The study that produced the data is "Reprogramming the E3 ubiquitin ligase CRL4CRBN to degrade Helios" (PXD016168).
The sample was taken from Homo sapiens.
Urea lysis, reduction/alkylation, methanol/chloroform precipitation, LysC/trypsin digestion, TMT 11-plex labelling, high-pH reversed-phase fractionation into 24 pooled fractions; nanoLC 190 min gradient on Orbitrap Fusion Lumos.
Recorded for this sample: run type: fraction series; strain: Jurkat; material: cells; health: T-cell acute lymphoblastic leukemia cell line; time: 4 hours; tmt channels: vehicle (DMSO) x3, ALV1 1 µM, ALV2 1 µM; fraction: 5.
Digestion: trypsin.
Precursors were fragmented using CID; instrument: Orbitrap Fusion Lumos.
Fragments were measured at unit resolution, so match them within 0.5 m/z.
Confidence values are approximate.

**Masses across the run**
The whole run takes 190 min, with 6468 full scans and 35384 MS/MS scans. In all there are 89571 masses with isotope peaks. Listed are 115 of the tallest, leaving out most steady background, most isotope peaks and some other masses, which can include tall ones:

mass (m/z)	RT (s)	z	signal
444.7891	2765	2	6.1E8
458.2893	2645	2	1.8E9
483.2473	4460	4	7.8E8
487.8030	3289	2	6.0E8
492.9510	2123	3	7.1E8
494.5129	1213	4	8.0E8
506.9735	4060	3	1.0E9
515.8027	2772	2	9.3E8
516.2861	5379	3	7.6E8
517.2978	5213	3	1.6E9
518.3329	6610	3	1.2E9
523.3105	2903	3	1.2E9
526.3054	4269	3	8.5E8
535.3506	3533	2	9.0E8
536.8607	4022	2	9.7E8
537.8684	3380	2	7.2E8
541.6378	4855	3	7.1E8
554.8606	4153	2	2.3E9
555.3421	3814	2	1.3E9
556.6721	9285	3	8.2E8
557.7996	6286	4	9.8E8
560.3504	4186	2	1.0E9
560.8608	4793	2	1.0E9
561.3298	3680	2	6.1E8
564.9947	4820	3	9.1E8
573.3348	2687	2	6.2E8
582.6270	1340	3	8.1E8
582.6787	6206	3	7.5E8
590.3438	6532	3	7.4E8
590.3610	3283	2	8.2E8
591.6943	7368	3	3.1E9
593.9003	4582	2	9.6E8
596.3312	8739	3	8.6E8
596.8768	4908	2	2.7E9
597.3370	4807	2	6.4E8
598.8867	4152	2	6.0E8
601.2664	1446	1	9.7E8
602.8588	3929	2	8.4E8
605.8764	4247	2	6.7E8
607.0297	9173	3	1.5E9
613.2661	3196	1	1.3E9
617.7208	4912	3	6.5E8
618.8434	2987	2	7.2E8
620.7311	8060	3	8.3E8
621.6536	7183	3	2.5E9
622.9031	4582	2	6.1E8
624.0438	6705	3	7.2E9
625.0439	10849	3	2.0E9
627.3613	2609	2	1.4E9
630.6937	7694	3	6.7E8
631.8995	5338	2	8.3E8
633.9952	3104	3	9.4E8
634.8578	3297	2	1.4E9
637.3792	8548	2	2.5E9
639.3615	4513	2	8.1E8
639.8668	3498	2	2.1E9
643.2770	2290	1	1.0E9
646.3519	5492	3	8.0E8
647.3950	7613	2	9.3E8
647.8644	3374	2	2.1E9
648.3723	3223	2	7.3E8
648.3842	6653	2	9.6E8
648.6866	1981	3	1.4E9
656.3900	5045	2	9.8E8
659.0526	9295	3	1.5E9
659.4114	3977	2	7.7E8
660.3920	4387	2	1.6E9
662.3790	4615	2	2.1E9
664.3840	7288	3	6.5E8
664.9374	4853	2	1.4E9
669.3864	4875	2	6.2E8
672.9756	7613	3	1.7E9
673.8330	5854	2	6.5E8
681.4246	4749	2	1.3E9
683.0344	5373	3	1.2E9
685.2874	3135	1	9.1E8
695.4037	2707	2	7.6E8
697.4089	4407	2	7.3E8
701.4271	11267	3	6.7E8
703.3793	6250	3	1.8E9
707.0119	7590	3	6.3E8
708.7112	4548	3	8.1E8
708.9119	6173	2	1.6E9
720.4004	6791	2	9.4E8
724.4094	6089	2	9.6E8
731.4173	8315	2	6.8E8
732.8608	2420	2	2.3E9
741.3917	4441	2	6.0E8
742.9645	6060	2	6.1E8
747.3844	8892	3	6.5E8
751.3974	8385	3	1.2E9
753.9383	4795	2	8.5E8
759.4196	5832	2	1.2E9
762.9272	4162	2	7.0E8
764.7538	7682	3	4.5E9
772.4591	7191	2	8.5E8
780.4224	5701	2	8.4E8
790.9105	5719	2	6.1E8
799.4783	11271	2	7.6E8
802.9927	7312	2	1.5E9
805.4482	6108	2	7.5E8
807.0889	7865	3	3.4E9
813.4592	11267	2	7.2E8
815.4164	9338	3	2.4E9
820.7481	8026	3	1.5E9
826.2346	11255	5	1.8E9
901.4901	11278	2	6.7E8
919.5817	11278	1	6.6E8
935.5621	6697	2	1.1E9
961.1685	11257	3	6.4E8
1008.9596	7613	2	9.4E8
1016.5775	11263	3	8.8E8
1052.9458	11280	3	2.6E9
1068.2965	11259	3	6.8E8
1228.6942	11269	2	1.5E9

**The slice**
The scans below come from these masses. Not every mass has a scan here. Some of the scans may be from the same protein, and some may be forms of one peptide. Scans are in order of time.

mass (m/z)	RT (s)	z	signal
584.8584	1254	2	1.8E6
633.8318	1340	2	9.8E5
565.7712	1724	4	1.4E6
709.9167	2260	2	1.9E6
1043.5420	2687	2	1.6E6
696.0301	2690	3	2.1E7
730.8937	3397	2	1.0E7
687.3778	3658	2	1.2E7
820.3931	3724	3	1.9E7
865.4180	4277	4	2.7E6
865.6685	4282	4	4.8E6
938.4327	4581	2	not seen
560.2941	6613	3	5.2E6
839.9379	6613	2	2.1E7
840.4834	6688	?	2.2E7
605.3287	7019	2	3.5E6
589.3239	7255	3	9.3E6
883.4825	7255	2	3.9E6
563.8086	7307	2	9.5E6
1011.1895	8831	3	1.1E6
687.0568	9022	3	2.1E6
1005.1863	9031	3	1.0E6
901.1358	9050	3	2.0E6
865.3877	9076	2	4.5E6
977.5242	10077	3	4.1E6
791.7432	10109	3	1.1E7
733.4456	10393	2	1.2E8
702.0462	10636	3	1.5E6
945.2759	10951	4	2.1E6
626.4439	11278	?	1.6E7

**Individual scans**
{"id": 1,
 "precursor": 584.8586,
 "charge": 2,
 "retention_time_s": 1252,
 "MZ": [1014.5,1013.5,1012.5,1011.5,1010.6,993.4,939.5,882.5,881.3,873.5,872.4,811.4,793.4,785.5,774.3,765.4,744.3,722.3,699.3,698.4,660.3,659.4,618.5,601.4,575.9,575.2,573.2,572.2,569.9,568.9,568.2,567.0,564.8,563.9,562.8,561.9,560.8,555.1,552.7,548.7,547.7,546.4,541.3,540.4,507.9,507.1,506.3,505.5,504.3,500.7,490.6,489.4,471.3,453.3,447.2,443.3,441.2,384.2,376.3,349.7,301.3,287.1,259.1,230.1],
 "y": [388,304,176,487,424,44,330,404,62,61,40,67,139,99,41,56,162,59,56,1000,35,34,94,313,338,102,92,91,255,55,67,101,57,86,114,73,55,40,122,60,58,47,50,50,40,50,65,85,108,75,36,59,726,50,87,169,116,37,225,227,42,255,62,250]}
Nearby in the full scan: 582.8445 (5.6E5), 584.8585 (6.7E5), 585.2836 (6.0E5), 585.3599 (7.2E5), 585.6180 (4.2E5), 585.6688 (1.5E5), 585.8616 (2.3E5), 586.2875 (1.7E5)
Rank 1: [+229.1629]-GPSPPGAK[+229.1629] (confident, 99%)
Fragment annotation: 259.1 (a1) | 287.1 (b1) | 301.3 (y4 2+) | 349.7 (y5 2+) | 376.3 (y1) | 384.2 (b2) | 443.3 (a3) | 447.2 (y2) | 453.3 (b3-H2O) | 471.3 (b3) | 504.3 (y3) | 575.9 (parent-H2O 2+) | 601.4 (y4) | 698.4 (y5) | 699.3 (y5 13C) | 722.3 (b6) | 765.4 (a7) | 785.5 (y6) | 793.4 (b7) | 882.5 (y7)

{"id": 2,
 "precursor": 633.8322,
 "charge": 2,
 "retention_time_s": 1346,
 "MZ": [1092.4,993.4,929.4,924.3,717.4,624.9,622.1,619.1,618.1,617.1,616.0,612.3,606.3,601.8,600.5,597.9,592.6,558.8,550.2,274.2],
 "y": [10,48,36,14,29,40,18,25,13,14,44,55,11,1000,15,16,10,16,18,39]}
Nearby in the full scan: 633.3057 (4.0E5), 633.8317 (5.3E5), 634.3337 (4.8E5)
Rank 1: [+229.1629]-LSTGEM[+15.9949]EVR (fairly confident, 90%)
Fragment annotation: 274.2 (y2) | 624.9 (parent-H2O 2+) | 717.4 (b5) | 993.4 (b7)

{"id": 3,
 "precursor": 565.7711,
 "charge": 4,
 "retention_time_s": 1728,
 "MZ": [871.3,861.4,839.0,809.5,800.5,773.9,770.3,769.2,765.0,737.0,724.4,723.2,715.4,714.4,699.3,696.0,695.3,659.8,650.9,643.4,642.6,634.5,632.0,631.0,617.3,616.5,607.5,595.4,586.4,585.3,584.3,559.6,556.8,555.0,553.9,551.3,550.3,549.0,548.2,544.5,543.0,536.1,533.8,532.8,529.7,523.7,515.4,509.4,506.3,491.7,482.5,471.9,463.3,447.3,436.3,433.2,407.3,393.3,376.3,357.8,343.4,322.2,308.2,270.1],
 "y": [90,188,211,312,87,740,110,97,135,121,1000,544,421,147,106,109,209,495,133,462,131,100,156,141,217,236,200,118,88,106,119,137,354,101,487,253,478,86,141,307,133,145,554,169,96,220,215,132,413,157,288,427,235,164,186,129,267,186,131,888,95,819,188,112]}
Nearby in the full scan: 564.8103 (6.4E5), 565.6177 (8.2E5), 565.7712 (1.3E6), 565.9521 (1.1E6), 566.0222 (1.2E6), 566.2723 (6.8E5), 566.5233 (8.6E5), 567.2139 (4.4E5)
Rank 1: [+229.1629]-IYHAVESC[+57.0215]AETADHSGQR (confident, 99%)
Fragment annotation: 322.2 (b3 2+) | 357.8 (b4 2+ or y10 3+) | 407.3 (b5 2+) | 447.3 (y4) | 471.9 (b6 2+) | 506.3 (b2) | 515.4 (b7 2+) | 584.3 (y5) | 595.4 (b8 2+) | 616.5 (y11 2+) | 631.0 (b9 2+) | 643.4 (b3) | 659.8 (y12 2+) | 695.3 (b10 2+) | 699.3 (y6) | 714.4 (b4) | 724.4 (y13 2+) | 770.3 (y7) | 773.9 (y14 2+) | 809.5 (y15 2+) | 839.0 (b13 2+) | 871.3 (y8)

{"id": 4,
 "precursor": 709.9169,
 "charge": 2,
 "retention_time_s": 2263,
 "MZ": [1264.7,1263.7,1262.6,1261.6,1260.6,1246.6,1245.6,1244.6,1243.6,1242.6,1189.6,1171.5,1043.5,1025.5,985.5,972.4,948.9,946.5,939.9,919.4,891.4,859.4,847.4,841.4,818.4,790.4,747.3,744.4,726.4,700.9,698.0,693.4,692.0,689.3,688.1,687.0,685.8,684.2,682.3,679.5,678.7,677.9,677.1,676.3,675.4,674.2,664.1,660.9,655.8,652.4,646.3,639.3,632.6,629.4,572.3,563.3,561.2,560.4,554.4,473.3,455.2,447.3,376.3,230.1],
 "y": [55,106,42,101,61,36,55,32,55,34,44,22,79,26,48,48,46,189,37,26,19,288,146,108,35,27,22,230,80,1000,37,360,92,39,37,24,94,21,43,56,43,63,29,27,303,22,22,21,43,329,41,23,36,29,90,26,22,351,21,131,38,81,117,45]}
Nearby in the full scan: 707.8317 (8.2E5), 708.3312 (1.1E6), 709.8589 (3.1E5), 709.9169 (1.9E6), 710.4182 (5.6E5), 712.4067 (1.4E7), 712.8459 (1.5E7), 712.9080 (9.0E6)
Rank 1: unassigned

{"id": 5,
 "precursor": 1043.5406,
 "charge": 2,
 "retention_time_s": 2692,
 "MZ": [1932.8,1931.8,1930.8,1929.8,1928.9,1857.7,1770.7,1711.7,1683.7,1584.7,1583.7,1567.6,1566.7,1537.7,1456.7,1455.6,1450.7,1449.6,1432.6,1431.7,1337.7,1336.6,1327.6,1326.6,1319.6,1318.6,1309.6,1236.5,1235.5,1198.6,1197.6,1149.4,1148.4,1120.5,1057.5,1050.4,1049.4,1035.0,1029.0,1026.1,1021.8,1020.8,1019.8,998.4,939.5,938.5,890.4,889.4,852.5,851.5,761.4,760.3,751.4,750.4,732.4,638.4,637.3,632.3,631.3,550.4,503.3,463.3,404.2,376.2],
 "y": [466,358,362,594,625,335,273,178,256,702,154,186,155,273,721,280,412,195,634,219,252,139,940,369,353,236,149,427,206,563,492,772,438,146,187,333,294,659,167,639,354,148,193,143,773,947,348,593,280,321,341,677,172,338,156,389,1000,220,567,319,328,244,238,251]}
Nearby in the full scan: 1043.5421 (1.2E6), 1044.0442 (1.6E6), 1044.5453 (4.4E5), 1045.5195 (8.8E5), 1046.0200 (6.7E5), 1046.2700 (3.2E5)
Rank 1: [+229.1629]-SSVQEEC[+57.0215]VSTISSSK[+229.1629] (confident, 99%)
Fragment annotation: 376.2 (y1 or a2) | 404.2 (b2) | 463.3 (y2) | 503.3 (b3) | 550.4 (y3) | 631.3 (b4) | 632.3 (b4 13C) | 637.3 (y4) | 638.4 (y4 13C) | 732.4 (a5 or y5-H2O) | 750.4 (y5) | 751.4 (y5 13C) | 760.3 (b5) | 761.4 (b5 13C) | 851.5 (y6) | 889.4 (b6) | 890.4 (b6 13C) | 938.5 (y7) | 1049.4 (b7) | 1120.5 (a8) | 1148.4 (b8) | 1197.6 (y9) | 1235.5 (b9) | 1309.6 (y10-NH3) | 1318.6 (b10-H2O) | 1319.6 (b10-NH3) | 1326.6 (y10) | 1336.6 (b10) | 1431.7 (b11-H2O) | 1432.6 (b11-NH3) | 1449.6 (b11) | 1455.6 (y11) | 1566.7 (y12-NH3) | 1567.6 (y12-NH3 13C) | 1583.7 (y12)

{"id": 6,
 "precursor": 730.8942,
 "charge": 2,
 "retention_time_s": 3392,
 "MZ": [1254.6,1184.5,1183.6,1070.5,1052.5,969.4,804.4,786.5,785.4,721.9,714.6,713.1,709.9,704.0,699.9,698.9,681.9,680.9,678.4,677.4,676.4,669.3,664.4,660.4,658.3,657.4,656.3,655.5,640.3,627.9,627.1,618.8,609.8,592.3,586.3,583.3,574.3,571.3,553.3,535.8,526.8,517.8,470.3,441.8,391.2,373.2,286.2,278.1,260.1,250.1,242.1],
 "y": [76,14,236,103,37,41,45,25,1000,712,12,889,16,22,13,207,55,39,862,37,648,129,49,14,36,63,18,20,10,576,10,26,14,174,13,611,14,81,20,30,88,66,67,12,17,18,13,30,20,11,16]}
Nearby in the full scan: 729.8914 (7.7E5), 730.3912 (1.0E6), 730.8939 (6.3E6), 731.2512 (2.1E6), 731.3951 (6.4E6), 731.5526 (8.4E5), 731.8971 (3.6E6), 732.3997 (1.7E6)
Rank 1: [+229.1629]-LNEAQPSTIATS (confident, 99%)
Fragment annotation: 260.1 (y3-H2O) | 278.1 (y3) | 391.2 (y4) | 586.3 (b3) | 640.3 (b4-NH3) | 657.4 (b4) | 676.4 (y7) | 677.4 (y7 13C) | 721.9 (parent-H2O 2+) | 785.4 (b5) | 804.4 (y8) | 969.4 (b7) | 1052.5 (b8-H2O) | 1070.5 (b8) | 1183.6 (b9) | 1184.5 (b9 13C) | 1254.6 (b10)

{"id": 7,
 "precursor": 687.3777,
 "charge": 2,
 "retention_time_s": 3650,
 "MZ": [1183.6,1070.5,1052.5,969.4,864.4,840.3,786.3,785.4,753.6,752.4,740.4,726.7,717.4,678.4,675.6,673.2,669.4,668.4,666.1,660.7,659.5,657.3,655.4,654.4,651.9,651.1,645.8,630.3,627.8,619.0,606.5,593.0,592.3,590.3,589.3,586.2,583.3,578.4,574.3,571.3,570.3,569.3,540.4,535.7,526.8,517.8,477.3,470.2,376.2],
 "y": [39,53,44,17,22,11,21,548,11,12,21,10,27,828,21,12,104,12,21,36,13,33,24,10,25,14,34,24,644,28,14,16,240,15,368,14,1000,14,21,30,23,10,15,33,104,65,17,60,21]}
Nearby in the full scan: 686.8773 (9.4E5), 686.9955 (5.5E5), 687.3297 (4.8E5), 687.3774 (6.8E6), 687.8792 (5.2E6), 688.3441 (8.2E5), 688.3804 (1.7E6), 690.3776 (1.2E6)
Relative to scan 6, the neutral mass is about 87.03 Da lighter. Shared peaks include that scan's b4, b5, b8 and b9. Shifted by that mass: scan 6's y7 to 589.3 (y6 here), y8 to 717.4 (y7 here).
Rank 1: [+229.1629]-LNEAQPSTIAT (confident, 99%)
Fragment annotation: 571.3 (y6-H2O) | 589.3 (y6) | 590.3 (y6 13C) | 657.3 (b4) | 678.4 (parent-H2O 2+) | 717.4 (y7) | 785.4 (b5) | 786.3 (b5 13C) | 864.4 (b6-H2O) | 1052.5 (b8-H2O) | 1070.5 (b8) | 1183.6 (b9)

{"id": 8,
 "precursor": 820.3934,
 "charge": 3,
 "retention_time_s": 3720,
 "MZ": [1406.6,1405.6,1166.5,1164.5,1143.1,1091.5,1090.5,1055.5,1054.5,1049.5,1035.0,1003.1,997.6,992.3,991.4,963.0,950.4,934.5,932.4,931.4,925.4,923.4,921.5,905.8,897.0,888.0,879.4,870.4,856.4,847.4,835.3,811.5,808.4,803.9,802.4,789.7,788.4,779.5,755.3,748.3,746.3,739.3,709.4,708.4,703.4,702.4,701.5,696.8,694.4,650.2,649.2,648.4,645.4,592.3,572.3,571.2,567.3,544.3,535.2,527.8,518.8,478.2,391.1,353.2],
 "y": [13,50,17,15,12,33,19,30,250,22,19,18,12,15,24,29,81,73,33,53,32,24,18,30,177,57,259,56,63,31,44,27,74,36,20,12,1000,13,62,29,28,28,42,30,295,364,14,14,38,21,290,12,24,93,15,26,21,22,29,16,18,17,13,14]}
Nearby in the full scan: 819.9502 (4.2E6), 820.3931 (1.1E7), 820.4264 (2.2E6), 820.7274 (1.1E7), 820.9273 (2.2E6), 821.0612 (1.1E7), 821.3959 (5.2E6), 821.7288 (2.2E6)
Rank 1: [+229.1629]-WQGTPGPTPGSDVDSVGGGSESR (confident, 99%)
Fragment annotation: 535.2 (y5) | 544.3 (b2) | 592.3 (y6) | 649.2 (y7) | 650.2 (y7 13C) | 694.4 (y15-H2O 2+) | 702.4 (b4) | 746.3 (b13-H2O 2+) | 748.3 (y8) | 755.3 (b13 2+) | 802.4 (y17 2+) | 803.9 (b14-H2O 2+) | 835.3 (y9) | 847.4 (b15-H2O 2+) | 870.4 (y19-H2O 2+) | 879.4 (y19 2+) | 897.0 (b16-H2O 2+) | 934.5 (b17 2+) | 950.4 (y10) | 963.0 (b18 2+) | 991.4 (b19 2+) | 1049.5 (y11) | 1054.5 (b8) | 1055.5 (b8 13C) | 1164.5 (y12) | 1405.6 (y15) | 1406.6 (y15 13C)

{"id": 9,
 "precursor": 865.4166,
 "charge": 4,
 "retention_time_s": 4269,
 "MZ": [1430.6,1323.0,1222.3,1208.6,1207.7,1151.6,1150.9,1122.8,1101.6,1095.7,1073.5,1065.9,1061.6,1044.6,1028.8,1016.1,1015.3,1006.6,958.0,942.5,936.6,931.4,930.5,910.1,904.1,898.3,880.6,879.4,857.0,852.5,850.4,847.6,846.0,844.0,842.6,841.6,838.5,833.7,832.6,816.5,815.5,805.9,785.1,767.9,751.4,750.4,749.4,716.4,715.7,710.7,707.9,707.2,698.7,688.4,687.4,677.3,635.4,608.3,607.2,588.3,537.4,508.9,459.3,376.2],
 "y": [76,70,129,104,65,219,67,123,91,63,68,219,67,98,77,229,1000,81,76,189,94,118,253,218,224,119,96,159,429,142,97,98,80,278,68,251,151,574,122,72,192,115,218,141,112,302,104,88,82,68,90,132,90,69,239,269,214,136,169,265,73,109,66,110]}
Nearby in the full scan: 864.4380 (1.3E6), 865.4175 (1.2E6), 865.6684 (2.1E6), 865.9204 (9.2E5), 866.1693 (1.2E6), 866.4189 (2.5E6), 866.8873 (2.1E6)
Rank 1: [+229.1629]-ASAEVQDNNGNTPLHLAC[+57.0215]TYGHEDC[+57.0215]VK[+229.1629] (confident, 99%)
Fragment annotation: 376.2 (y1) | 459.3 (b3) | 508.9 (y6 2+) | 537.4 (y7 2+) | 588.3 (b4) | 607.2 (y13 3+) | 635.4 (y3) | 677.3 (y15 3+) | 687.4 (b5) | 688.4 (b5 13C) | 710.7 (y16 3+) | 750.4 (y4) | 751.4 (y4 13C) | 767.9 (y18 3+) | 785.1 (y11 2+) | 805.9 (y19 3+) | 815.5 (b6) | 816.5 (b6 13C) | 841.6 (y12 2+) | 844.0 (y20 3+) | 879.4 (y5) | 880.6 (y5 13C) | 904.1 (b23 3+) | 910.1 (y13 2+) | 930.5 (b7) | 931.4 (b7 13C) | 942.5 (b24 3+) | 1015.3 (y15 2+) | 1028.8 (b26 3+) | 1044.6 (b8) | 1061.6 (b18 2+) | 1065.9 (y16 2+) | 1073.5 (y7) | 1122.8 (y17 2+) | 1150.9 (y18 2+) | 1222.3 (b21 2+) | 1323.0 (y21 2+) | 1430.6 (b12)

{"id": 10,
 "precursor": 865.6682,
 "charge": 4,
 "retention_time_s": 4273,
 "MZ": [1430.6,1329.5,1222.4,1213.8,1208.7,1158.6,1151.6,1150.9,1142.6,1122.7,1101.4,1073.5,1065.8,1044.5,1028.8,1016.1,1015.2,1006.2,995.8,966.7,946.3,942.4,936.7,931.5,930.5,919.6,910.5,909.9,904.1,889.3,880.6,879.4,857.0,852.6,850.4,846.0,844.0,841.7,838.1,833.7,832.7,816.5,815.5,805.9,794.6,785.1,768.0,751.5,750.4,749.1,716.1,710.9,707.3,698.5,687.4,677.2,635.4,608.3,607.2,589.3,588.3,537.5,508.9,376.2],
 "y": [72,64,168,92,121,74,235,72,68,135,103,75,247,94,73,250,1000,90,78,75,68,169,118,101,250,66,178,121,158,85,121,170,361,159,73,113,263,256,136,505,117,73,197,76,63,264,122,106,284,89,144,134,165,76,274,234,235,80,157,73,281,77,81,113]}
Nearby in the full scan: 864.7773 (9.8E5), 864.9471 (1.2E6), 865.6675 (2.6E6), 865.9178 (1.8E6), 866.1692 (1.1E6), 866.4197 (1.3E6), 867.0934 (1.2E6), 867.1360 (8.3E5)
Rank 1: [+229.1629]-ASAEVQDNNGNTPLHLAC[+57.0215]TYGHEDC[+57.0215]VK[+229.1629] via the M+1 peak (confident, 99%)
Fragment annotation: 376.2 (y1) | 508.9 (y6 2+) | 537.5 (y7 2+) | 588.3 (b4) | 589.3 (b4 13C) | 607.2 (y13 3+) | 635.4 (y3) | 677.2 (y15 3+) | 687.4 (b5) | 710.9 (y16 3+) | 750.4 (y4) | 751.5 (y4 13C) | 768.0 (y18 3+) | 785.1 (y11 2+) | 805.9 (y19 3+) | 815.5 (b6) | 816.5 (b6 13C) | 841.7 (y12 2+) | 844.0 (y20 3+) | 879.4 (y5) | 880.6 (y5 13C) | 889.3 (b15 2+) | 904.1 (b23 3+) | 909.9 (y13 2+) | 930.5 (b7) | 931.5 (b7 13C) | 942.4 (b24 3+) | 946.3 (b16 2+) | 966.7 (y14 2+) | 1015.2 (y15 2+) | 1044.5 (b8) | 1065.8 (y16 2+) | 1073.5 (y7) | 1122.7 (y17 2+) | 1158.6 (b9) | 1222.4 (b21 2+) | 1329.5 (b11) | 1430.6 (b12)

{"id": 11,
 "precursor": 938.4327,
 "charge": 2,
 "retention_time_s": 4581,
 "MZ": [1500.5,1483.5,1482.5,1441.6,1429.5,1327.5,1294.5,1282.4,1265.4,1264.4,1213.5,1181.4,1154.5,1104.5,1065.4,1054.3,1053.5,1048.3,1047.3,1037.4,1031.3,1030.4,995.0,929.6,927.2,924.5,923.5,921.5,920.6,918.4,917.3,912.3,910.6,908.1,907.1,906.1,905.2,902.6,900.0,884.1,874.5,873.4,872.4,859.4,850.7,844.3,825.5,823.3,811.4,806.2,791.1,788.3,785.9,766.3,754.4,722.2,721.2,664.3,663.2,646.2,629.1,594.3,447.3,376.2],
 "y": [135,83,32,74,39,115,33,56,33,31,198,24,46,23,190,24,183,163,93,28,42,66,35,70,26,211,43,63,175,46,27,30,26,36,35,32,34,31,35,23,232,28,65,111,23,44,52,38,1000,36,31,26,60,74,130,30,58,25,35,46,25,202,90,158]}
Rank 1: ASFENNC[+57.0215]EIGC[+57.0215]FAK[+229.1629] (confident, 99%)
Fragment annotation: 376.2 (y1) | 447.3 (y2) | 594.3 (y3) | 646.2 (b6-NH3) | 663.2 (b6) | 754.4 (y4) | 785.9 (y11 2+) | 806.2 (b7-NH3) | 811.4 (y5) | 823.3 (b7) | 859.4 (y12 2+) | 924.5 (y6) | 1037.4 (a9) | 1047.3 (b9-H2O) | 1048.3 (b9-NH3) | 1053.5 (y7) | 1065.4 (b9) | 1104.5 (b10-H2O) | 1213.5 (y8) | 1264.4 (b11-H2O) | 1265.4 (b11-NH3) | 1282.4 (b11) | 1327.5 (y9) | 1429.5 (b12) | 1441.6 (y10) | 1482.5 (b13-H2O) | 1483.5 (b13-NH3) | 1500.5 (b13)

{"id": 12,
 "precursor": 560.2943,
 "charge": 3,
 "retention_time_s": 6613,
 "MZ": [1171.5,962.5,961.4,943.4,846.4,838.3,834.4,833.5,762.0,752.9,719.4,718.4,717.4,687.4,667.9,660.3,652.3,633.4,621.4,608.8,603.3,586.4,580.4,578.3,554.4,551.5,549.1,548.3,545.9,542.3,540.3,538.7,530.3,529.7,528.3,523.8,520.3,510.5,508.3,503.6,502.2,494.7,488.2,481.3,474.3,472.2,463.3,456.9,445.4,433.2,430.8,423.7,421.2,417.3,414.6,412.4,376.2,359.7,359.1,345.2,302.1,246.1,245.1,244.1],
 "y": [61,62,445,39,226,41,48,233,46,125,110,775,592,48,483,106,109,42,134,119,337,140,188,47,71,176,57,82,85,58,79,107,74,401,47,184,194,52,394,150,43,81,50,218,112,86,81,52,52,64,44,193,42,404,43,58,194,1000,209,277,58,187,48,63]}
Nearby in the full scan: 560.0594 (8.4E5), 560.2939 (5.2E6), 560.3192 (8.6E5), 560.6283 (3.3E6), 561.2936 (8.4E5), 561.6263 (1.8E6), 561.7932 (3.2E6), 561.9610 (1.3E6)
Rank 1: [+229.1629]-MLEGGEDPLYVAR (confident, 99%)
Fragment annotation: 246.1 (y2) | 345.2 (y3) | 359.7 (y6 2+) | 417.3 (y7 2+) | 423.7 (b6 2+) | 472.2 (b7-H2O 2+) | 474.3 (b2) | 481.3 (b7 2+) | 508.3 (y4) | 510.5 (y9 2+) | 529.7 (b8 2+) | 538.7 (y10 2+) | 586.4 (b9 2+) | 603.3 (b3 or y11 2+) | 621.4 (y5) | 660.3 (b4) | 667.9 (b10 2+) | 717.4 (b5 or b11 2+) | 718.4 (y6) | 719.4 (y6 13C) | 752.9 (b12 2+) | 833.5 (y7) | 834.4 (y7 13C) | 846.4 (b6) | 943.4 (b7-H2O) | 961.4 (b7) | 1171.5 (b9)

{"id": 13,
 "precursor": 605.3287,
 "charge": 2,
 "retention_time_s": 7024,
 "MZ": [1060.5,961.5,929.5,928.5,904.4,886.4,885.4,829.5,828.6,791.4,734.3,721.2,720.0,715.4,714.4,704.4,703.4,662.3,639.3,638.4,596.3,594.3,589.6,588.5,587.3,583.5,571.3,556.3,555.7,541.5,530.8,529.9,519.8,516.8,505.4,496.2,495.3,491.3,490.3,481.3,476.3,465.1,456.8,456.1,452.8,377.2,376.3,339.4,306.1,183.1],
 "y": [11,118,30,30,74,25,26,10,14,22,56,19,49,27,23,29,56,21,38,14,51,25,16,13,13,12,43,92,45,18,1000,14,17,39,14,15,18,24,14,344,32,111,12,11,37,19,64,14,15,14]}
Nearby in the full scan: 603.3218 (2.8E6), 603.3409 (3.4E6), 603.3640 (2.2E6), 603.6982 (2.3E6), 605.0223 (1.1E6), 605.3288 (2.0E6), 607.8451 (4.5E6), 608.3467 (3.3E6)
Rank 1: [+229.1629]-QAAAYGLGVM (fairly confident, 90%)
Fragment annotation: 306.1 (y3) | 476.3 (y5) | 571.3 (b4) | 596.3 (parent-H2O 2+) | 639.3 (y6) | 734.3 (b5) | 791.4 (b6) | 904.4 (b7) | 961.5 (b8) | 1060.5 (b9)

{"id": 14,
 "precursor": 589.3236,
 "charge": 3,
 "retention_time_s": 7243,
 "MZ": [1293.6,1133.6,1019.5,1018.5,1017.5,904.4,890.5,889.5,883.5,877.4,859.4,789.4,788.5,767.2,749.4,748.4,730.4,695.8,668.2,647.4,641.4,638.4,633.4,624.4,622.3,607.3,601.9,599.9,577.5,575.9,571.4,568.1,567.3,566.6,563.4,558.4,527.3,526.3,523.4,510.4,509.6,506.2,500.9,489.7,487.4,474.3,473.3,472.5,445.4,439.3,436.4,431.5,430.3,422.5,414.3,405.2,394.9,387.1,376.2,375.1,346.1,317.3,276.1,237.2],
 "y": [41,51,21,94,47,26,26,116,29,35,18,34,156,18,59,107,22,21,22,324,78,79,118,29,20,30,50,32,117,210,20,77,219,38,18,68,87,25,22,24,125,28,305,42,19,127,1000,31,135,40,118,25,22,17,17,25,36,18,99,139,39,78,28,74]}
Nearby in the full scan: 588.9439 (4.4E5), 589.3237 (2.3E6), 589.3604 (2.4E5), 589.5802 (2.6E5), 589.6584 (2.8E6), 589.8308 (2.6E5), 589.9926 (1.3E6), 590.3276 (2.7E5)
Rank 1: [+229.1629]-ALINFTEDC[+57.0215]PK[+229.1629] (confident, 99%)
Fragment annotation: 237.2 (y2 2+) | 317.3 (y3 2+) | 375.1 (y4 2+) | 376.2 (y1) | 394.9 (b5 2+) | 414.3 (b2) | 436.4 (b6-H2O 2+) | 439.3 (y5 2+) | 445.4 (b6 2+) | 473.3 (y2) | 474.3 (y2 13C) | 489.7 (y6 2+) | 500.9 (b7-H2O 2+) | 509.6 (b7 2+) | 527.3 (b3) | 558.4 (b8-H2O 2+) | 567.3 (b8 2+) | 624.4 (b4-NH3) | 633.4 (y3) | 638.4 (b9-H2O 2+) | 641.4 (b4) | 647.4 (b9 2+) | 695.8 (b10 2+) | 730.4 (y4-H2O) | 748.4 (y4) | 749.4 (y4 13C) | 788.5 (b5) | 789.4 (b5 13C) | 877.4 (y5) | 889.5 (b6) | 890.5 (b6 13C) | 1018.5 (b7) | 1019.5 (b7 13C) | 1133.6 (b8) | 1293.6 (b9)

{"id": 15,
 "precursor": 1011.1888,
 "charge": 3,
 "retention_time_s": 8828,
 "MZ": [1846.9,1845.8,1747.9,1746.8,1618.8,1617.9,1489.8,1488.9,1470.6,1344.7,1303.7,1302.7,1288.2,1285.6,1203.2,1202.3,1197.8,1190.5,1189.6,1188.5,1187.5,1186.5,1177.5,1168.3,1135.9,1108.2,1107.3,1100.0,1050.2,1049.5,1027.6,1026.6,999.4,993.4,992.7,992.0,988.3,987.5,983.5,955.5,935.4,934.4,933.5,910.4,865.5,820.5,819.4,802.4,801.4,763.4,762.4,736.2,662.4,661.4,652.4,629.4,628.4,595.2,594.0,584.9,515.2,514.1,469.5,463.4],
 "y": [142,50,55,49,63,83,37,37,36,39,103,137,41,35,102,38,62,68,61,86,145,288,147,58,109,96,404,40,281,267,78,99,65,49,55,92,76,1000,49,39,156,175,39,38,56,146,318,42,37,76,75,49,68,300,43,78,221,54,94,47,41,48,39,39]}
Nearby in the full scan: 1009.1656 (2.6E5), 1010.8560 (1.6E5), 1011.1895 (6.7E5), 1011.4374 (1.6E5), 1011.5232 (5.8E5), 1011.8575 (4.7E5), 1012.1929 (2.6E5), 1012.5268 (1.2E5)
Rank 1: [+229.1629]-DLGLPTEAYISVEEVHDDGTPTSK[+229.1629] (confident, 99%)
Fragment annotation: 463.4 (y2) | 594.0 (y9 2+) | 628.4 (b4) | 629.4 (b4 13C) | 661.4 (y4) | 662.4 (y4 13C) | 762.4 (y5) | 763.4 (y12-H2O 2+) | 801.4 (y6-H2O) | 819.4 (y6) | 820.5 (y6 13C) | 934.4 (y7) | 955.5 (b7) | 992.0 (b16 2+) | 1026.6 (b8) | 1027.6 (b8 13C) | 1049.5 (y8) | 1107.3 (b18 2+) | 1135.9 (b19 2+) | 1177.5 (b20-H2O 2+ or b20-NH3 2+) | 1186.5 (y9) | 1187.5 (y9 13C) | 1285.6 (y10) | 1302.7 (b10) | 1303.7 (b10 13C) | 1488.9 (b12) | 1489.8 (b12 13C) | 1617.9 (b13) | 1618.8 (b13 13C) | 1746.8 (b14) | 1747.9 (b14 13C) | 1845.8 (b15)

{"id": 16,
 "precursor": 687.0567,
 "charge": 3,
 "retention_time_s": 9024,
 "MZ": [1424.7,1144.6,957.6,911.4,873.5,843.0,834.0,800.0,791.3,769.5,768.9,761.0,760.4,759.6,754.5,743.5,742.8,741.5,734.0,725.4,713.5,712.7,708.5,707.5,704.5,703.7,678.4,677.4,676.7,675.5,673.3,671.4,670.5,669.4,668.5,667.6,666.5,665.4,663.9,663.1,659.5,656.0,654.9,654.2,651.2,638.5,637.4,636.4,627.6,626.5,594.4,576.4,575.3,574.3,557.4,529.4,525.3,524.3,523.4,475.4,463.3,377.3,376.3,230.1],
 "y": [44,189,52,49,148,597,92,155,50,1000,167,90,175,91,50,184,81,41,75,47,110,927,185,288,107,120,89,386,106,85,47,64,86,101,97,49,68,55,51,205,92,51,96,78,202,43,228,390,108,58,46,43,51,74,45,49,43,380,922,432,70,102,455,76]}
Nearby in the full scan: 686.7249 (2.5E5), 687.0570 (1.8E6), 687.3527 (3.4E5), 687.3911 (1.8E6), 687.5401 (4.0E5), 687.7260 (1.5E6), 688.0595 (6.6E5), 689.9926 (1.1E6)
Rank 1: ATAAFILANEHNVALFK[+229.1629] (confident, 99%)
Fragment annotation: 376.3 (y1) | 377.3 (y1 13C) | 523.4 (y2) | 524.3 (y2 13C) | 529.4 (y7 2+) | 557.4 (b6-H2O) | 627.6 (b12 2+) | 636.4 (y3) | 651.2 (y9 2+) | 676.7 (b13 2+) | 707.5 (y4) | 712.7 (b14 2+) | 734.0 (y11-H2O 2+) | 741.5 (b8-H2O) | 742.8 (y11 2+) | 759.6 (b8) | 768.9 (b15 2+) | 873.5 (b9)

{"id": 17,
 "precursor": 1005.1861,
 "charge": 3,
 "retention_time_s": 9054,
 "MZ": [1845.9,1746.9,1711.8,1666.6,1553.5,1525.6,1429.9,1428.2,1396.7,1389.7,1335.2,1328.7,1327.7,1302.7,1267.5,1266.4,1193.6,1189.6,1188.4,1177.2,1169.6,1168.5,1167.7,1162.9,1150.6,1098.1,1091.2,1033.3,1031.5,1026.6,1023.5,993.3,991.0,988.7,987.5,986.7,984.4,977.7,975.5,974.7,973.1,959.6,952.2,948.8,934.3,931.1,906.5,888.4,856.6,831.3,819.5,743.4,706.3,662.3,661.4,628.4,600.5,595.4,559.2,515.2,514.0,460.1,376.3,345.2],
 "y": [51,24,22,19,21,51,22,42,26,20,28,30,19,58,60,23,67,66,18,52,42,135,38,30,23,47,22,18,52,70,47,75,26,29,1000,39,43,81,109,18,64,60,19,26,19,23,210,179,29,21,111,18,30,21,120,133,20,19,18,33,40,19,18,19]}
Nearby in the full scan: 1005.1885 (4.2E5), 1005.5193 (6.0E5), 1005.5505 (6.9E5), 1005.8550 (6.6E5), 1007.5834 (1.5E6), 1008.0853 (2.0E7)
Compared with scan 15, this peptide measures about 18.01 Da lighter. Shared peaks include scan 15's b4, b8, b10, b14, b15, y4 and y6. Shifted by that mass, divided by the ion's charge: scan 15's b18 2+ to 1098.1, y8 to 1031.5, y9 to 1168.5.
Rank 1: [+229.1629]-DLGLPTEAYISVEEVHD[-18.0106]DGTPTSK[+229.1629] (leaning, 75%); or [+229.1629]-DLGLPTEAYISVEEVHDD[-18.0106]GTPTSK[+229.1629] (doubtful, 10%)
Fragment annotation for the first candidate: 345.2 (b1) | 376.3 (y1) | 515.2 (b3) | 628.4 (b4) | 661.4 (y4) | 662.3 (y4 13C) | 819.5 (y6) | 856.6 (y14 2+) | 1026.6 (b8) | 1031.5 (y8) | 1098.1 (b18 2+) | 1150.6 (y9-H2O) | 1168.5 (y9) | 1169.6 (y9 13C) | 1177.2 (b20 2+) | 1189.6 (b9) | 1193.6 (y20 2+) | 1302.7 (b10) | 1335.2 (y23 2+) | 1389.7 (b11) | 1396.7 (y11) | 1525.6 (y12) | 1711.8 (y14) | 1746.9 (b14) | 1845.9 (b15)

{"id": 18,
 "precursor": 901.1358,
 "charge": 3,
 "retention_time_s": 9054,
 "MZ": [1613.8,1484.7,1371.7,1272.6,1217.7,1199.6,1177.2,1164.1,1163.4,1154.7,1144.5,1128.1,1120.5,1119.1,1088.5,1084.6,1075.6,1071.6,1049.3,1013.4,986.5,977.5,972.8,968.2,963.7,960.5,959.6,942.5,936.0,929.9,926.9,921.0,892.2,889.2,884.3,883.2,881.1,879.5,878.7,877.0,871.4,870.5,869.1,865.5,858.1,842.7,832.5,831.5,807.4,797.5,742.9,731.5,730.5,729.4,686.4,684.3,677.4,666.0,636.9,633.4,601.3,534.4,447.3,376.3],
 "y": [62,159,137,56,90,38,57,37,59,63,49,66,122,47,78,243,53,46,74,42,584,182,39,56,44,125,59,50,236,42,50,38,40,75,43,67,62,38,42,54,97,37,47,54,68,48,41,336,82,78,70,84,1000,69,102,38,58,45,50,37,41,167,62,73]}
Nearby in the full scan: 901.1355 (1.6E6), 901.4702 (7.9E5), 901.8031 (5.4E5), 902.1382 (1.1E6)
Rank 1: SSVSHSVLSEMQVIEQETPVSAK[+229.1629] (confident, 99%)
Fragment annotation: 376.3 (y1) | 447.3 (y2) | 534.4 (y3) | 633.4 (y4) | 636.9 (b12 2+) | 666.0 (y10 2+) | 684.3 (b7) | 686.4 (b13 2+) | 730.5 (y5) | 731.5 (y5 13C) | 742.9 (b14 2+) | 797.5 (b8) | 807.4 (b15 2+) | 831.5 (y6) | 832.5 (y6 13C) | 871.4 (b16 2+) | 926.9 (b17-H2O 2+) | 936.0 (b17 2+) | 942.5 (y7-H2O) | 960.5 (y7) | 977.5 (b18-H2O 2+) | 986.5 (b18 2+) | 1013.4 (b10) | 1071.6 (y8-NH3) | 1084.6 (b20 2+) | 1088.5 (y8) | 1128.1 (b21 2+) | 1144.5 (b11) | 1199.6 (y9-H2O) | 1217.7 (y9) | 1272.6 (b12) | 1371.7 (b13) | 1484.7 (b14) | 1613.8 (b15)

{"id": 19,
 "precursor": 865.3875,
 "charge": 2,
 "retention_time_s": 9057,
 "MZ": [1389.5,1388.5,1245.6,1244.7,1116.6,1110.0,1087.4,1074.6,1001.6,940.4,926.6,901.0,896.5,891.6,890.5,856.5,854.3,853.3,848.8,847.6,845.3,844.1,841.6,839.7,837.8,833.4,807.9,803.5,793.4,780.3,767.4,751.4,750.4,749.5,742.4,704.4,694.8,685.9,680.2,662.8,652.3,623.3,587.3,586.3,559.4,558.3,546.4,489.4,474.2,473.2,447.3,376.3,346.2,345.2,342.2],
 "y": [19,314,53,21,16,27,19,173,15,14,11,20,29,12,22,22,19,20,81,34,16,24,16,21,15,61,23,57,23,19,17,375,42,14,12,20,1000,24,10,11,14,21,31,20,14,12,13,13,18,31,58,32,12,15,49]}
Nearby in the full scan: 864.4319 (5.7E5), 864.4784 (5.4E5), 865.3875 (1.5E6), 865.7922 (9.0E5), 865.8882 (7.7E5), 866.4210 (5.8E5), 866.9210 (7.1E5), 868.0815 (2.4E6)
Rank 1: unknown

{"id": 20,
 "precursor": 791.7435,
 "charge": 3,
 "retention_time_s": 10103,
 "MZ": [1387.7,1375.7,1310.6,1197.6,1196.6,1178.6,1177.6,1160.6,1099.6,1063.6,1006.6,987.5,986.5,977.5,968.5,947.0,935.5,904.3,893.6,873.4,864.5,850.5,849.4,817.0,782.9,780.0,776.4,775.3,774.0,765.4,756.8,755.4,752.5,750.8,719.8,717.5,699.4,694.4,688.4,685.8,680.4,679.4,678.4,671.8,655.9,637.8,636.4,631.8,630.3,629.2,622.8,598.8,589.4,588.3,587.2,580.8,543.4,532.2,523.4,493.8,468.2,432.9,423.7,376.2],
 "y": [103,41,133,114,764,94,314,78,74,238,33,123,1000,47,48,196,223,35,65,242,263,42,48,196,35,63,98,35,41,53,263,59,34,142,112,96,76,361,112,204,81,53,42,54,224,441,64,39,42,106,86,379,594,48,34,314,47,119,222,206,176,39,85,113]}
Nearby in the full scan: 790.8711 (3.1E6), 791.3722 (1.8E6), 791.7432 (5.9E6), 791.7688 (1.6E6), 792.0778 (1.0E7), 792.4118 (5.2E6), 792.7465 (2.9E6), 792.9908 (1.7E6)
Rank 1: [+229.1629]-ALESSFAQNPLPLDEELDR (confident, 99%)
Fragment annotation: 468.2 (b7 2+) | 493.8 (y8 2+) | 532.2 (y4) | 543.4 (b3) | 589.4 (b9 2+) | 598.8 (y10 2+) | 637.8 (b10 2+) | 655.9 (y11 2+) | 694.4 (b11 2+) | 699.4 (b5-H2O) | 717.5 (b5) | 719.8 (y12 2+) | 755.4 (y13 2+) | 776.4 (y6) | 864.5 (b6) | 935.5 (b7) | 968.5 (y8-H2O) | 986.5 (y8) | 987.5 (y8 13C) | 1063.6 (b8) | 1099.6 (y9) | 1160.6 (b9-NH3) | 1177.6 (b9) | 1178.6 (b9 13C) | 1196.6 (y10) | 1197.6 (y10 13C) | 1310.6 (y11) | 1387.7 (b11)

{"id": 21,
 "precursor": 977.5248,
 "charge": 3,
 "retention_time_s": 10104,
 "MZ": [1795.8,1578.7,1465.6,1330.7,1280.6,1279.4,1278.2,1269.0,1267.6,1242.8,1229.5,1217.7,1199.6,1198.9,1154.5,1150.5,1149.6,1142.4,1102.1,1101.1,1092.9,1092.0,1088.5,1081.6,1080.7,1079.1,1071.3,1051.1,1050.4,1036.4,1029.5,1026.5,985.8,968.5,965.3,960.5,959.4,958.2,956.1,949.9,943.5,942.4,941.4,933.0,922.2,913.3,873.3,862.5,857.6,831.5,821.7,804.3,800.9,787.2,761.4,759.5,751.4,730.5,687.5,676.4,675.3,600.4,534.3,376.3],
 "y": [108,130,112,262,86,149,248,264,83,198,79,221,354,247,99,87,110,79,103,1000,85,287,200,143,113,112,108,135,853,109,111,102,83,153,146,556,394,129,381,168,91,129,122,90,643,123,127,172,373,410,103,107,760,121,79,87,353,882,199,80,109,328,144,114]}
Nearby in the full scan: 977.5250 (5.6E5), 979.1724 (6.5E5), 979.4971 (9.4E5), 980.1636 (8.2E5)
Relative to scan 18, the neutral mass is about 229.17 Da heavier. Shared peaks include that scan's y1, y3, y5, y6, y7, y8 and y9. Moved by the same mass, divided by the ion's charge: scan 18's b8 to 1026.5, b12 2+ to 751.4, b13 2+ to 800.9, b14 2+ to 857.6, b15 2+ to 922.2.
Rank 1: [+229.1629]-SSVSHSVLSEMQVIEQETPVSAK[+229.1629] (confident, 99%)
Fragment annotation: 376.3 (y1) | 534.3 (y3) | 687.5 (b11 2+) | 730.5 (y5) | 751.4 (b12 2+) | 800.9 (b13 2+) | 831.5 (y6) | 857.6 (b14 2+) | 913.3 (b15-H2O 2+ or b7) | 922.2 (b15 2+) | 960.5 (y7) | 985.8 (b16 2+) | 1026.5 (b8) | 1050.4 (b17 2+) | 1088.5 (y8) | 1101.1 (b18 2+) | 1149.6 (b19 2+) | 1198.9 (b20 2+) | 1217.7 (y9) | 1242.8 (b10 or b21 2+) | 1278.2 (b22 2+) | 1330.7 (y10)

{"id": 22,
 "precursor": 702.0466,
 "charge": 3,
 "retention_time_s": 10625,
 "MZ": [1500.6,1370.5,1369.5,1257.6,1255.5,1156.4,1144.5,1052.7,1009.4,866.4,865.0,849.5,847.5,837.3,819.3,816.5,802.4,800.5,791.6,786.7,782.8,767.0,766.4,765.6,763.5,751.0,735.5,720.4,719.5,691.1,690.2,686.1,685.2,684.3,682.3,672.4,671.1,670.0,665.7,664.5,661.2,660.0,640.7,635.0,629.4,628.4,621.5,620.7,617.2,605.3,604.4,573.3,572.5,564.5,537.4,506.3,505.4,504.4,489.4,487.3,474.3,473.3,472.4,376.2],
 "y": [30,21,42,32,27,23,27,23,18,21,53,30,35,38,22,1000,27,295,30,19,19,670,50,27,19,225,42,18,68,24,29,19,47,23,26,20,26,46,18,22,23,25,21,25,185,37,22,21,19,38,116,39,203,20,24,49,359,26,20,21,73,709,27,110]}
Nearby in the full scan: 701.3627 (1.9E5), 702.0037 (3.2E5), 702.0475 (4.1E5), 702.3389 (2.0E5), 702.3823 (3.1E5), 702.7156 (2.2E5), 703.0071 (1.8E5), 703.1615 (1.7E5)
Rank 1: [+229.1629]-NN[+0.9840]GNWQEALQFVPK[+229.1629] (tentative, 50%); or [+229.1629]-NNGNWQ[+0.9840]EALQFVPK[+229.1629] (doubtful, 25%); or [+229.1629]-NNGN[+0.9840]WQEALQFVPK[+229.1629] (doubtful, 10%); or [+229.1629]-N[+0.9840]NGNWQEALQFVPK[+229.1629] (doubtful, 10%)
Fragment annotation for the first candidate: 376.2 (y1) | 473.3 (y2) | 474.3 (y2 13C) | 537.4 (b7 2+) | 572.5 (y3 or y8-NH3 2+) | 629.4 (b9 2+) | 684.3 (b10-H2O 2+) | 719.5 (y4) | 720.4 (y4 13C) | 767.0 (b11 2+) | 816.5 (b12 2+) | 847.5 (y5) | 865.0 (b13 2+) | 1144.5 (b8) | 1257.6 (b9)

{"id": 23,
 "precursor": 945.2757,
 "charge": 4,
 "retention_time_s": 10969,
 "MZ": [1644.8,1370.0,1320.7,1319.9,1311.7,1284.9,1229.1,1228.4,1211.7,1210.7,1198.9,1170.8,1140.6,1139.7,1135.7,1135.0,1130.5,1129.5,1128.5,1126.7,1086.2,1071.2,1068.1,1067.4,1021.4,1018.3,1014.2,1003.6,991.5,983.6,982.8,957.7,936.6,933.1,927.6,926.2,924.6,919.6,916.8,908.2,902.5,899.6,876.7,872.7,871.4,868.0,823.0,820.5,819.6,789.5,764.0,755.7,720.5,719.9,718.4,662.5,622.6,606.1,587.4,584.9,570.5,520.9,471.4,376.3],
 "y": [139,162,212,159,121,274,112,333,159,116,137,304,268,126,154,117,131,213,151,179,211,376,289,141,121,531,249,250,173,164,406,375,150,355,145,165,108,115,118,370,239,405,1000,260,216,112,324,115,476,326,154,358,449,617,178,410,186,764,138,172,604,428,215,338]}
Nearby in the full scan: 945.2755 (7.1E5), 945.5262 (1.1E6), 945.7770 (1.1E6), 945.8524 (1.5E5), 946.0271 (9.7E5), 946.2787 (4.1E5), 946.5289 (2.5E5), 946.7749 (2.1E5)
Rank 1: [+229.1629]-K[+229.1629]PEQVVALDAQNIVAVSC[+57.0215]GEAHTLALNDK[+229.1629] (confident, 99%)
Fragment annotation: 376.3 (y1) | 471.4 (b4 2+) | 520.9 (b5 2+) | 570.5 (b6 2+) | 587.4 (b1 or y3-H2O) | 606.1 (b7 2+ or y15 3+) | 662.5 (b8 2+) | 718.4 (y4) | 719.9 (b9 2+) | 755.7 (b10 2+) | 789.5 (y5) | 819.6 (b11 2+) | 823.0 (y13 2+) | 872.7 (y14 2+) | 876.7 (b12 2+) | 902.5 (y6) | 908.2 (y15 2+) | 924.6 (b4-NH3) | 926.2 (b22 3+) | 933.1 (b13 2+) | 957.7 (y16 2+) | 982.8 (b14 2+) | 1003.6 (y7) | 1014.2 (y17 2+) | 1018.3 (b15 2+) | 1068.1 (b16 2+) | 1071.2 (y18 2+) | 1135.0 (y19 2+ or b28 3+) | 1139.7 (b6) | 1140.6 (y8) | 1170.8 (y20 2+) | 1210.7 (b7) | 1211.7 (y9) | 1228.4 (y21 2+) | 1284.9 (y22 2+) | 1319.9 (b21 2+) | 1370.0 (y24 2+) | 1644.8 (y13)

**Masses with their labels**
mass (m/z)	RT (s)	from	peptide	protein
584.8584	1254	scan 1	[+229.1629]-GPSPPGAK[+229.1629]	WRNIP1
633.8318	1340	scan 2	[+229.1629]-LSTGEM[+15.9949]EVR	ZHX3
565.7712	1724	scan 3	[+229.1629]-IYHAVESC[+57.0215]AETADHSGQR	PARG
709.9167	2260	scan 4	not assigned	-
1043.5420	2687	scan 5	[+229.1629]-SSVQEEC[+57.0215]VSTISSSK[+229.1629]	TRMT10C
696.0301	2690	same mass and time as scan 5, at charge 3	[+229.1629]-SSVQEEC[+57.0215]VSTISSSK[+229.1629]	TRMT10C
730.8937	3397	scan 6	[+229.1629]-LNEAQPSTIATS	EIF6
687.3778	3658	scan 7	[+229.1629]-LNEAQPSTIAT	EIF6
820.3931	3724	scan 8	[+229.1629]-WQGTPGPTPGSDVDSVGGGSESR	GMIP
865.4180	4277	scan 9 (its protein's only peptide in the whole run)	[+229.1629]-ASAEVQDNNGNTPLHLAC[+57.0215]TYGHEDC[+57.0215]VK[+229.1629]	ANKRD27 (rests on one peptide)
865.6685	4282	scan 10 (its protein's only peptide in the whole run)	[+229.1629]-ASAEVQDNNGNTPLHLAC[+57.0215]TYGHEDC[+57.0215]VK[+229.1629] via the M+1 peak	ANKRD27 (rests on one peptide)
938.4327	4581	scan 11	ASFENNC[+57.0215]EIGC[+57.0215]FAK[+229.1629]	EIF6
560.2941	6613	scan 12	[+229.1629]-MLEGGEDPLYVAR	WRNIP1
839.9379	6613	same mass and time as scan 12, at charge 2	[+229.1629]-MLEGGEDPLYVAR	WRNIP1
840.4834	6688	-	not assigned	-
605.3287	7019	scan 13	[+229.1629]-QAAAYGLGVM	IPO5 (or a close relative)
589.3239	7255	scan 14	[+229.1629]-ALINFTEDC[+57.0215]PK[+229.1629]	IPO5
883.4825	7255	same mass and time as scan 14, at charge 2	[+229.1629]-ALINFTEDC[+57.0215]PK[+229.1629]	IPO5
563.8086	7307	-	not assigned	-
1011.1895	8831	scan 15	[+229.1629]-DLGLPTEAYISVEEVHDDGTPTSK[+229.1629]	PSMD7
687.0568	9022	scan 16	ATAAFILANEHNVALFK[+229.1629]	IPO5
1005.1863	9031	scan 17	[+229.1629]-DLGLPTEAYISVEEVHD[-18.0106]DGTPTSK[+229.1629] (site uncertain)	PSMD7
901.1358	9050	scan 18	SSVSHSVLSEMQVIEQETPVSAK[+229.1629]	ARFGAP2
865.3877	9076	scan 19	not assigned	-
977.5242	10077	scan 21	[+229.1629]-SSVSHSVLSEMQVIEQETPVSAK[+229.1629]	ARFGAP2
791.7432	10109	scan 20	[+229.1629]-ALESSFAQNPLPLDEELDR	ZHX3
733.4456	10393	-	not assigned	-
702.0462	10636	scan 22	[+229.1629]-NN[+0.9840]GNWQEALQFVPK[+229.1629] (site uncertain)	TRMT10C
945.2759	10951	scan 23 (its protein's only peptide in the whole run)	[+229.1629]-K[+229.1629]PEQVVALDAQNIVAVSC[+57.0215]GEAHTLALNDK[+229.1629]	HERC4 (rests on one peptide)
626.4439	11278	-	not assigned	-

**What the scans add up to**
- Scans 1 and 12: 2 peptides of ATPase WRNIP1 (WRNIP1, Q96S55). These scans cover residues 63-70 and 525-537 of its 665 residues.
- Scans 2 and 20: 2 peptides of Zinc fingers and homeoboxes protein 3 (ZHX3, Q9H4I2). These scans cover residues 218-226 and 626-644 of its 956 residues.
- Scans 5 and 22: 2 peptides of tRNA methyltransferase 10 homolog C (TRMT10C, Q7L0Y3). These scans cover residues 72-86 and 365-378 of its 403 residues.
- Scans 6, 7 and 11: 3 peptides of Eukaryotic translation initiation factor 6 (EIF6, P56537). These scans cover residues 5-18 and 224-235 of its 245 residues.
- Scans 13, 14 and 16: 3 peptides of Importin-5 (IPO5, O00410). These scans cover residues 196-212, 465-475 and 923-932 of its 1097 residues. 1 of the peptides could also come from a close relative.